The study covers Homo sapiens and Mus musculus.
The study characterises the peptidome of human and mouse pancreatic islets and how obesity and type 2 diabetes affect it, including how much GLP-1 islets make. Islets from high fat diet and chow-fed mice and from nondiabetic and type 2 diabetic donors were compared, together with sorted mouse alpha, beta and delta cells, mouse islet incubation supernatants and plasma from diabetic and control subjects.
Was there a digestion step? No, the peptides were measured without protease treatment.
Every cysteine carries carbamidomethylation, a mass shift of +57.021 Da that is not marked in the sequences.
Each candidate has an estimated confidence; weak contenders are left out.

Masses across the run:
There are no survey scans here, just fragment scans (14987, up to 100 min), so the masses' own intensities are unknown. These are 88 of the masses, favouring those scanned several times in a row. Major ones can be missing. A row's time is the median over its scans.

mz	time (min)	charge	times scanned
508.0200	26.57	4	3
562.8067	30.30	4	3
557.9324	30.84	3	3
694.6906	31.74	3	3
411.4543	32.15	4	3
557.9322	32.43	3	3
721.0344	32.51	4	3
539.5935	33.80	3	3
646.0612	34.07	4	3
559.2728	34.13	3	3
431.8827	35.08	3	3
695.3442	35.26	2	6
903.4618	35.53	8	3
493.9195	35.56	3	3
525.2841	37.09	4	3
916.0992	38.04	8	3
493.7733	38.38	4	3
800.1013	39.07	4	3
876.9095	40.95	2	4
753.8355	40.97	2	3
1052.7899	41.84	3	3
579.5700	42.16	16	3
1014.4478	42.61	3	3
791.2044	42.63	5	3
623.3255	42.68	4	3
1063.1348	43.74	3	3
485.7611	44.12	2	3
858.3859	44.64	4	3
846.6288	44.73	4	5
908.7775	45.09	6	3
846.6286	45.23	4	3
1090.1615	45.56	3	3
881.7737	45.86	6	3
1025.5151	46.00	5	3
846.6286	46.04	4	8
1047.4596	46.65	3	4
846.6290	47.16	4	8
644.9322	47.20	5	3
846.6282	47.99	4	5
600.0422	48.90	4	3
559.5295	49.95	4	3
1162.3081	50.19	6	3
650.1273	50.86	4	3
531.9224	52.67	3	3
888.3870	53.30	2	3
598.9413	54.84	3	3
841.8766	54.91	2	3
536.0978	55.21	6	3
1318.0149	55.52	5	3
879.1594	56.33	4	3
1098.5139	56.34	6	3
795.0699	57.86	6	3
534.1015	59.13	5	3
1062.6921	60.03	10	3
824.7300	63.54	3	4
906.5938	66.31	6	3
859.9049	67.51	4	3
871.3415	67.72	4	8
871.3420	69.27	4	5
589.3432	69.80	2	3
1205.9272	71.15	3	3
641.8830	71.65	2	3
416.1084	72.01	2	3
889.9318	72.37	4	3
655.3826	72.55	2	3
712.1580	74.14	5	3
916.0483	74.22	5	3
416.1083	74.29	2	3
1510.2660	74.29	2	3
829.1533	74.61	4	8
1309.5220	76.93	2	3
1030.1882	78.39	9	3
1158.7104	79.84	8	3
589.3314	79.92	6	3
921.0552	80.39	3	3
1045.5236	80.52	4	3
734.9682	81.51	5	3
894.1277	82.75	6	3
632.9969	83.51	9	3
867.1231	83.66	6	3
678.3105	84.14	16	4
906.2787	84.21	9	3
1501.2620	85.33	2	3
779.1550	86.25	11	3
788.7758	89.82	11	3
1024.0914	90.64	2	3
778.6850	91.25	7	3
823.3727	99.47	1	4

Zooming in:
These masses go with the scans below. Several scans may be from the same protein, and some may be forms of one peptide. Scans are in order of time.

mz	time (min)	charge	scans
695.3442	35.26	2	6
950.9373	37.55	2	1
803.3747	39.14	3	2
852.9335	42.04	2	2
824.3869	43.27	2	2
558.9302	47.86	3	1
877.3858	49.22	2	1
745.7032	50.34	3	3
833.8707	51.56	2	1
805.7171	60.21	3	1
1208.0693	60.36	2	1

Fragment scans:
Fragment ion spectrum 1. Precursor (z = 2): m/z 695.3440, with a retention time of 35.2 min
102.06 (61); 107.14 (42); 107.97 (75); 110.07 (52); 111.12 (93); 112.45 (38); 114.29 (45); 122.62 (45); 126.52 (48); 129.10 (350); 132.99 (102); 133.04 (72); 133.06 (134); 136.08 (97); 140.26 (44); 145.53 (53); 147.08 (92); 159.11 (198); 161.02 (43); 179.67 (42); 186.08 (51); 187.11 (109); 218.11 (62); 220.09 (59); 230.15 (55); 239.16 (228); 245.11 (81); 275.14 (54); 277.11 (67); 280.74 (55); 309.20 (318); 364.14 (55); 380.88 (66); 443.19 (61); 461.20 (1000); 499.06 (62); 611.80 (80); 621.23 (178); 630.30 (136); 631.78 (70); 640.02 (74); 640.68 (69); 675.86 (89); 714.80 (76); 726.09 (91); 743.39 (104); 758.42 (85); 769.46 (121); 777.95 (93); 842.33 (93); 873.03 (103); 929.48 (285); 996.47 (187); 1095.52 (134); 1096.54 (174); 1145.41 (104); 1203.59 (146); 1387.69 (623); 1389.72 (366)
Matched peaks:
y1+ 133.06
y2+ 220.09
y3+ 277.11
y4+ 364.14
y5+ 461.20
y6+ 621.23
y11+ 1203.59
b2+ 187.11
b7+ 769.46
b8+ 929.48
y5-H2O+ 443.19
b10-NH3+ 1096.54
a2+ 159.11
immonium C(cam) 133.04
Rank 1: SVLKNNLCPSGSN
How sure: 99%

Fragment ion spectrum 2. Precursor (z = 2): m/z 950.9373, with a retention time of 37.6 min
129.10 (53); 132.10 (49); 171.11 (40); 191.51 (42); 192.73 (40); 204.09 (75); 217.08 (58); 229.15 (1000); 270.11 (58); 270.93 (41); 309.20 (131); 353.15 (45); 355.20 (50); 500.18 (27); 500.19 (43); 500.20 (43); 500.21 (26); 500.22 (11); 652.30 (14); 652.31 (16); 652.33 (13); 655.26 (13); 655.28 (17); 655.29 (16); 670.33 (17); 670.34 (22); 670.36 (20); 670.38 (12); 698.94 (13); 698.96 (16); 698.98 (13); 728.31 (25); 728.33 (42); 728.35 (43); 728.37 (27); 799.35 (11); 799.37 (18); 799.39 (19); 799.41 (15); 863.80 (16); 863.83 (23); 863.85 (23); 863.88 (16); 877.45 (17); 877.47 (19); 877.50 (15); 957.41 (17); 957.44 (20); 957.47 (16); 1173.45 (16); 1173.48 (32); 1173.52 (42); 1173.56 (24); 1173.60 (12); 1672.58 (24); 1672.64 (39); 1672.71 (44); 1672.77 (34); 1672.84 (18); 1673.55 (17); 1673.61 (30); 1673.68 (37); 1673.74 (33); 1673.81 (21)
Matched peaks:
y1+ 132.10
y2+ 229.15
y7+ 728.35
b2+ 217.08
b6+ 670.34
b7+ 799.39
b9+ 957.47
b11+ 1173.52
b16+ 1672.71
b6-H2O+ 652.33
b13-H2O++ 655.29
PGD internal 270.11
PEK internal 355.20
PGDTE internal 500.20
Rank 1: SEPEKVETGSEPGDTEPL
How sure: 90%

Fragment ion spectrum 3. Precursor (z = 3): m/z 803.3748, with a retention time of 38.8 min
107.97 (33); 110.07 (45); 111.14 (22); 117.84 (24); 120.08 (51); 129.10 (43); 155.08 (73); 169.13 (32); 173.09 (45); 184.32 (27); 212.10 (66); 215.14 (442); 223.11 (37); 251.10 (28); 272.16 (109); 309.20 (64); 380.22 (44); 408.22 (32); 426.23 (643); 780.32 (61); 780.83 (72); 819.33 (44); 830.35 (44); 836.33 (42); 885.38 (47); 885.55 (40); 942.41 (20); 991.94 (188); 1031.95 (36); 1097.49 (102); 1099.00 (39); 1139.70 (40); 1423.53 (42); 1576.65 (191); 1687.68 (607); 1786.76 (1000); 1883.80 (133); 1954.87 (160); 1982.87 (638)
Matched peaks:
y2+ 215.14
y3+ 272.16
y5+ 426.23
b13++ 780.32
b14+ 1687.68
b15+ 1786.76
b16+ 1883.80
b16++ 942.41
b17+ 1982.87
b17++ 991.94
b20++ 1097.49
b18-NH3++ 1031.95
a17+ 1954.87
PG internal 155.08
PGG internal 212.10
immonium H 110.07
Rank 1: LSGERCDTCSQQHQVPVPGGPV
How sure: 90%

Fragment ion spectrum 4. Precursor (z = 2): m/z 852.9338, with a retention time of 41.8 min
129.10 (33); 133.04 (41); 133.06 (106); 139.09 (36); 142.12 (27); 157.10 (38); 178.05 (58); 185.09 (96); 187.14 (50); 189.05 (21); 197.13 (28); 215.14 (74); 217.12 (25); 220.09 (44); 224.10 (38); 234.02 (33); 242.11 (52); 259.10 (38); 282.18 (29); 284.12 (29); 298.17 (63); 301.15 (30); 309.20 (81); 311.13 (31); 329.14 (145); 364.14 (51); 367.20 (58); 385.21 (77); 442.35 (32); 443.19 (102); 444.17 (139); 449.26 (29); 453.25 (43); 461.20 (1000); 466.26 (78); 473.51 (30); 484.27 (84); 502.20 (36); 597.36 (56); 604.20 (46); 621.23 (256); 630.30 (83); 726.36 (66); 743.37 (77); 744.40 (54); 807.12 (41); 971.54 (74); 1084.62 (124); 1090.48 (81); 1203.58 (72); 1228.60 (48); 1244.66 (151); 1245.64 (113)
Compared with scan 1, the neutral mass is about 315.18 Da heavier. The peaks in common include scan 1's y1+, y2+, y4+, y5+, y6+ and y11+. Moved by the same mass: that scan's b7+ to 1084.62 (b10+ here), b8+ to 1244.66 (b11+ here).
Matched peaks:
y1+ 133.06
y2+ 220.09
y4+ 364.14
y5+ 461.20
y6+ 621.23
y10+ 1090.48
y11+ 1203.58
b2+ 215.14
b9+ 971.54
b10+ 1084.62
b11+ 1244.66
b14++ 743.37
y3-H2O+ 259.10
y5-H2O+ 443.19
y5-NH3+ 444.17
y6-NH3+ 604.20
b2-H2O+ 197.13
b3-H2O+ 298.17
b4-H2O+ 385.21
b5-H2O+ 484.27
b6-H2O+ 597.36
a2+ 187.14
PS-CO internal 157.10
PS internal 185.09
PSG-H2O internal 224.10
PSG internal 242.11
PSGS internal 329.14
NNLC internal 502.20
immonium C(cam) 133.04
Rank 1: LTTSVLKNNLCPSGSN
How sure: 99%

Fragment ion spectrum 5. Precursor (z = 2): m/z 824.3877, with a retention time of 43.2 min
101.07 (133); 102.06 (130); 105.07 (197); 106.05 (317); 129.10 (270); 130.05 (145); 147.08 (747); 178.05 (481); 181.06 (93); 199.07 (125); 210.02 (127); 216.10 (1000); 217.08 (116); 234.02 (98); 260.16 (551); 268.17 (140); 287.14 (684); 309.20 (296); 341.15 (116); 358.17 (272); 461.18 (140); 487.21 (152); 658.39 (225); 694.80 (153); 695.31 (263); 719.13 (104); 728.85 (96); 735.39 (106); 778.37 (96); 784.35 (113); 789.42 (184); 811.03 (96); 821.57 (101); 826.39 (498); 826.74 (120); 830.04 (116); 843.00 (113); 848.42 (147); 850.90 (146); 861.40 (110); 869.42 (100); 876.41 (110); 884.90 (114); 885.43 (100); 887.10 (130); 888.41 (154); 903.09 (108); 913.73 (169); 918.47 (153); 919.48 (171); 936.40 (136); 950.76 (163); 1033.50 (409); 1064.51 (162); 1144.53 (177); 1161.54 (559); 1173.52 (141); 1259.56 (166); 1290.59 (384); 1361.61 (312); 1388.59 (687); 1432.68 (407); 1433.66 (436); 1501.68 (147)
Matched peaks:
y1+ 147.08
y2+ 260.16
y5+ 658.39
y6+ 789.42
y7+ 918.47
y8+ 1033.50
y9+ 1161.54
y10+ 1290.59
y11+ 1361.61
y12+ 1432.68
b2+ 216.10
b3+ 287.14
b4+ 358.17
b5+ 487.21
b11+ 1259.56
b12+ 1388.59
b12++ 694.80
b13+ 1501.68
y1-NH3+ 130.05
y9-NH3+ 1144.53
b2-NH3+ 199.07
b4-NH3+ 341.15
immonium Q 101.07
immonium E 102.06
Rank 1: SQAAEQDEMRLELQ
How sure: 99%

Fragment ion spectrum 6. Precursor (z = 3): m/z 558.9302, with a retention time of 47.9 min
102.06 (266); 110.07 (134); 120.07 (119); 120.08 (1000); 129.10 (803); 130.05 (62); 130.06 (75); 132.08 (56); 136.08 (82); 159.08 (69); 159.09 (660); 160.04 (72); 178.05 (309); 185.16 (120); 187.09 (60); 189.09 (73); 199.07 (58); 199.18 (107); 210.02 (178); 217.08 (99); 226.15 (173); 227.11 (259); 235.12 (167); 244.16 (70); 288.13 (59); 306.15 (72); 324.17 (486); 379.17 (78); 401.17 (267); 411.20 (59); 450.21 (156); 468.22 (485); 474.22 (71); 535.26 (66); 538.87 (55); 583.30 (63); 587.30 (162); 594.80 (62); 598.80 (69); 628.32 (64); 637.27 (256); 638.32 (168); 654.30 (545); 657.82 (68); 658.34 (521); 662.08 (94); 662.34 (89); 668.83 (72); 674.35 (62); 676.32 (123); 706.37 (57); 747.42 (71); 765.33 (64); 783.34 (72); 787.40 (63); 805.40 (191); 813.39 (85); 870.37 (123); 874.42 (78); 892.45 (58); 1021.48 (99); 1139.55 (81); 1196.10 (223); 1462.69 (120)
Matched peaks:
y2+ 227.11
y3+ 324.17
y4+ 411.20
y5+ 468.22
y6+ 654.30
y7+ 783.34
y8+ 870.37
b3++ 187.09
b4+ 474.22
b5+ 587.30
b6+ 658.34
b7+ 805.40
b8+ 892.45
b9+ 1021.48
b12++ 676.32
y3-H2O+ 306.15
y5-H2O+ 450.21
y7-H2O+ 765.33
b7-H2O+ 787.40
b8-H2O+ 874.42
DT-CO internal 189.09
DT-H2O internal 199.07
DT internal 217.08
PH internal 235.12
GSPH internal 379.17
immonium E 102.06
immonium H 110.07
immonium F 120.08
immonium W 159.09
Rank 1: KEDTLAFSEWGSPHA
How sure: 99%

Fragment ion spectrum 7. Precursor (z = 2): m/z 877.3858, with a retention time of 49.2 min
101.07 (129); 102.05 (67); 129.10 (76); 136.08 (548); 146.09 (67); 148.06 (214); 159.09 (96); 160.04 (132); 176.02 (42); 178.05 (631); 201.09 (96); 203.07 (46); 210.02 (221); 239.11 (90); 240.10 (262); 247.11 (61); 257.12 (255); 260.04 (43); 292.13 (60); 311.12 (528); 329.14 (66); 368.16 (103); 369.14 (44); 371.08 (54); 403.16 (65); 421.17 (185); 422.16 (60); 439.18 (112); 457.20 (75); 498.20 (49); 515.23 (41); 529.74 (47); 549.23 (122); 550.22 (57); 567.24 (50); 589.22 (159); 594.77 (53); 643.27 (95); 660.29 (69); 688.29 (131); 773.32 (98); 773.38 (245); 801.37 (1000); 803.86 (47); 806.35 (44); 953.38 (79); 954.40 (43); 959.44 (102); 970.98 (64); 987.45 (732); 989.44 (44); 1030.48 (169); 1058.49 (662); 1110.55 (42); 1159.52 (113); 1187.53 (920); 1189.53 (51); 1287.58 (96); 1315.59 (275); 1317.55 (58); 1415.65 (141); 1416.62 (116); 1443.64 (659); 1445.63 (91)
Matched peaks:
y1+ 148.06
y2+ 311.12
y3+ 439.18
y4+ 567.24
b2+ 203.07
b5+ 589.22
b6+ 688.29
b7+ 801.37
b8+ 987.45
b9+ 1058.49
b9++ 529.74
b10+ 1187.53
b11+ 1315.59
b12+ 1443.64
b13++ 803.86
y3-H2O+ 421.17
y3-NH3+ 422.16
y4-H2O+ 549.23
y4-NH3+ 550.22
a7+ 773.38
a9+ 1030.48
a12+ 1415.65
AE internal 201.09
QQ internal 257.12
QY internal 292.13
AEQ internal 329.14
AEQQ internal 457.20
immonium Q 101.07
immonium E 102.05
immonium Y 136.08
immonium W 159.09
Rank 1: SDDDRVIWAEQQYE
How sure: 99%

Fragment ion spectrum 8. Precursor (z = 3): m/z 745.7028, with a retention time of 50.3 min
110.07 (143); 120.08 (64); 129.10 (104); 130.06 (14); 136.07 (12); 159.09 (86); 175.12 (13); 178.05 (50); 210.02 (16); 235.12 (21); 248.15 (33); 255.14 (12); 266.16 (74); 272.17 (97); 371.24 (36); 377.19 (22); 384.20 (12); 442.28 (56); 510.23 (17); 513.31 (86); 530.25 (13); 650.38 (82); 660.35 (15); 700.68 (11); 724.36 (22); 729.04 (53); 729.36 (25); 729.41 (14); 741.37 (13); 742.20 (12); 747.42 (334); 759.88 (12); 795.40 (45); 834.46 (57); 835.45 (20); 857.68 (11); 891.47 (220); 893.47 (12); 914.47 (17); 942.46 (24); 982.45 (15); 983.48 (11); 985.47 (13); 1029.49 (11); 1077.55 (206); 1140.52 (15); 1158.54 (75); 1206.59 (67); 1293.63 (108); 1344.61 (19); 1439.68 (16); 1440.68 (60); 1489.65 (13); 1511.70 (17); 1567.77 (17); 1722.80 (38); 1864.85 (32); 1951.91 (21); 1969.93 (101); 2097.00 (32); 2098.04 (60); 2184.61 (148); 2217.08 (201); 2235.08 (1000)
Matched peaks:
y1+ 175.12
y2+ 272.17
y3+ 371.24
y4+ 442.28
y5+ 513.31
y6+ 650.38
y7+ 747.42
y8+ 834.46
y9+ 891.47
y10+ 1077.55
y11+ 1206.59
y12+ 1293.63
y13+ 1440.68
y18+ 1969.93
y18++ 985.47
y19+ 2098.04
b2+ 266.16
b4+ 510.23
b6+ 724.36
b7+ 795.40
b8+ 942.46
b9+ 1029.49
b10+ 1158.54
b11+ 1344.61
b15+ 1722.80
b17+ 1864.85
b18++ 982.45
y2-NH3+ 255.14
y18-H2O+ 1951.91
b2-H2O+ 248.15
b3-H2O+ 377.19
b10-H2O+ 1140.52
a8+ 914.47
prec+ 2235.08
PH internal 235.12
immonium H 110.07
immonium F 120.08
immonium W 159.09
Rank 1: HKEDTLAFSEWGSPHAAVPR
How sure: 99%

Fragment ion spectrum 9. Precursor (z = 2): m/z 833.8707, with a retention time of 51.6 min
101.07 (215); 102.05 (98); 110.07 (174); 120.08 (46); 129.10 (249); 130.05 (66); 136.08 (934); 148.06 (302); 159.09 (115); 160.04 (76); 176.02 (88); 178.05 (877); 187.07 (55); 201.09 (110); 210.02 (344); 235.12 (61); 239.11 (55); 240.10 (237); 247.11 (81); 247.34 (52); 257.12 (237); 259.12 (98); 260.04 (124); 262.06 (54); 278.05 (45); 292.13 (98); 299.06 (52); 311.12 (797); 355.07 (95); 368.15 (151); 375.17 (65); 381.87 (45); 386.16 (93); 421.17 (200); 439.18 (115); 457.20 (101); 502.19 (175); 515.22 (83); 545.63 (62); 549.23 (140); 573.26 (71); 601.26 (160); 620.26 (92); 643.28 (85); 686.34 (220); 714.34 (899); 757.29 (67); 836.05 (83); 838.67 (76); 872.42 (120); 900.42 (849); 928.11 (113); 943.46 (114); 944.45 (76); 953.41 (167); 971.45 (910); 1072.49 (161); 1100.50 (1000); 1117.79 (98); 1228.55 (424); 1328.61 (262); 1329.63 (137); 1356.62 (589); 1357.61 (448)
Relative to scan 7, the neutral mass is about 87.03 Da lighter. The peaks in common include scan 7's y1+, y2+ and y3+. Shifted by that mass: that scan's b5+ to 502.19 (b4+ here), b6+ to 601.26 (b5+ here), b7+ to 714.34 (b6+ here), b8+ to 900.42 (b7+ here), b9+ to 971.45 (b8+ here).
Matched peaks:
y1+ 148.06
y2+ 311.12
y3+ 439.18
y7+ 953.41
b4+ 502.19
b5+ 601.26
b6+ 714.34
b7+ 900.42
b8+ 971.45
b9+ 1100.50
b10+ 1228.55
b11+ 1356.62
y1-H2O+ 130.05
y3-H2O+ 421.17
y4-H2O+ 549.23
a5+ 573.26
a6+ 686.34
a7+ 872.42
a8+ 943.46
AE internal 201.09
QQ internal 257.12
QY internal 292.13
EQQ-H2O internal 368.15
EQQ internal 386.16
AEQQ internal 457.20
WAEQ internal 515.22
immonium Q 101.07
immonium E 102.05
immonium Y 136.08
immonium W 159.09
Rank 1: DDDRVIWAEQQYE
How sure: 99%

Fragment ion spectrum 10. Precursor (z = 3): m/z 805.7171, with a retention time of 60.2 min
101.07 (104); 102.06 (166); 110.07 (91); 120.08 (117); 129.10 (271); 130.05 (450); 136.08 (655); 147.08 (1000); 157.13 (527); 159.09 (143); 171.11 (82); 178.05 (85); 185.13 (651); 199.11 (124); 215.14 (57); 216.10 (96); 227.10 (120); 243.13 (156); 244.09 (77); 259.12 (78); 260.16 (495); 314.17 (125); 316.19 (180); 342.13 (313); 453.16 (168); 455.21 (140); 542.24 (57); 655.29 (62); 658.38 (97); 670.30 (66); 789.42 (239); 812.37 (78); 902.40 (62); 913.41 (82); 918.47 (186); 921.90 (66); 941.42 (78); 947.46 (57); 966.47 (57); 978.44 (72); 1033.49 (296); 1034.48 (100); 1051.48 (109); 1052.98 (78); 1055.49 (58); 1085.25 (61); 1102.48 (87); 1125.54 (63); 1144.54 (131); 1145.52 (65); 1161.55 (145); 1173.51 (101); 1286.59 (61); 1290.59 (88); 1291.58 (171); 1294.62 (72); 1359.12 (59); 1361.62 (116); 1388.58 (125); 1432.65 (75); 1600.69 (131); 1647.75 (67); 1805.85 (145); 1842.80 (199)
Against scan 5, the neutral mass is about 767.37 Da heavier. Shared peaks include that scan's y5+, y6+, y7+, y8+, y9+, y10+, y11+ and y12+. Moved by the same mass: that scan's b4+ to 1125.54 (b11+ here).
Matched peaks:
y1+ 147.08
y2+ 260.16
y5+ 658.38
y6+ 789.42
y7+ 918.47
y8+ 1033.49
y9+ 1161.55
y10+ 1290.59
y11+ 1361.62
y12+ 1432.65
y14+ 1647.75
y18++ 1051.48
b2+ 185.13
b3+ 314.17
b6+ 655.29
b11+ 1125.54
y1-NH3+ 130.05
y2-NH3+ 243.13
a2+ 157.13
EP-CO internal 199.11
SQ internal 216.10
EP internal 227.10
QD internal 244.09
PED internal 342.13
PEDL internal 455.21
PEDLS internal 542.24
PEDLSQ internal 670.30
immonium Q 101.07
immonium E 102.06
Rank 1: ALEPEDLSQAAEQDEMRLELQ
How sure: 99%

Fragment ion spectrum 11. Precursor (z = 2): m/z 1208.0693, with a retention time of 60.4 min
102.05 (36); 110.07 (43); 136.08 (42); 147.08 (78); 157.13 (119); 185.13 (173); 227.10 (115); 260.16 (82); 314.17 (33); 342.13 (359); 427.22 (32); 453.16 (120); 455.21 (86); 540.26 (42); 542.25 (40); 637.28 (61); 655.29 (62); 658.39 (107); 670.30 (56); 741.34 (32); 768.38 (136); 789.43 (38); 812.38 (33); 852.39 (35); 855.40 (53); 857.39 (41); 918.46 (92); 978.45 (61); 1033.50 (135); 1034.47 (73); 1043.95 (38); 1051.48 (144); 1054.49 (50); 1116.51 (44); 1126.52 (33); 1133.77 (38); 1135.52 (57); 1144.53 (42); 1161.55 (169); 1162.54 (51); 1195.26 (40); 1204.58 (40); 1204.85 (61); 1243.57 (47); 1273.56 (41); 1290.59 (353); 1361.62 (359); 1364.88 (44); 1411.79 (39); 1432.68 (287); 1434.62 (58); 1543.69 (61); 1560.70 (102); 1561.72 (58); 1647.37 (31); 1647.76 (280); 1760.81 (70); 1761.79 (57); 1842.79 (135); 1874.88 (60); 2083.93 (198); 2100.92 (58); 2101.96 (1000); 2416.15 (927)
The same neutral mass as scan 10, in a different charge state and at about the same time. Shared peaks include that scan's y7+, y8+, y9+, y10+, y11+, y12+, y14+ and y18++.
Matched peaks:
y1+ 147.08
y2+ 260.16
y5+ 658.39
y6+ 789.43
y7+ 918.46
y8+ 1033.50
y9+ 1161.55
y10+ 1290.59
y11+ 1361.62
y12+ 1432.68
y14+ 1647.76
y18+ 2101.96
y18++ 1051.48
b2+ 185.13
b3+ 314.17
b5+ 540.26
b6+ 655.29
b7+ 768.38
b8+ 855.40
b10+ 1054.49
y9-NH3+ 1144.53
y10-NH3+ 1273.56
y13-NH3+ 1543.69
y18-H2O+ 2083.93
b6-H2O+ 637.28
b20-NH3++ 1126.52
a2+ 157.13
EP internal 227.10
PED internal 342.13
PEDL internal 455.21
PEDLS internal 542.25
PEDLSQ internal 670.30
immonium E 102.05
Rank 1: ALEPEDLSQAAEQDEMRLELQ
How sure: 99%

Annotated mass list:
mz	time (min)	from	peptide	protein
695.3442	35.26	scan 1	SVLKNNLCPSGSN	CD81
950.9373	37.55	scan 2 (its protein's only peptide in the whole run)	SEPEKVETGSEPGDTEPL	HYOU1 (rests on one peptide)
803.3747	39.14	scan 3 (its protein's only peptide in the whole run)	LSGERCDTCSQQHQVPVPGGPV	LAMA5 (rests on one peptide)
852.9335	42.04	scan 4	LTTSVLKNNLCPSGSN	CD81
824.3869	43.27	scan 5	SQAAEQDEMRLELQ	SST
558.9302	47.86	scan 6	KEDTLAFSEWGSPHA	PPY
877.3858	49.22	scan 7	SDDDRVIWAEQQYE	PCSK1
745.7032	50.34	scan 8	HKEDTLAFSEWGSPHAAVPR	PPY
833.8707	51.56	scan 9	DDDRVIWAEQQYE	PCSK1
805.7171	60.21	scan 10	ALEPEDLSQAAEQDEMRLELQ	SST
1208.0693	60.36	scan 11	ALEPEDLSQAAEQDEMRLELQ	SST

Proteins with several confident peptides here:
- Scans 1 and 4: 2 peptides of CD81 antigen (CD81, P60033, Homo sapiens). These scans cover residues 165-180 of its 236 residues.
- Scans 5, 10 and 11: 2 peptides of Somatostatin (SST, P61278, Homo sapiens). These scans cover residues 67-87 of its 116 residues.
- Scans 6 and 8: 2 peptides of Pancreatic polypeptide prohormone (PPY, P01298, Homo sapiens). These scans cover residues 69-88 of its 95 residues.
- Scans 7 and 9: 2 peptides of Neuroendocrine convertase 1 (PCSK1, P29120, Homo sapiens). These scans cover residues 91-104 of its 753 residues.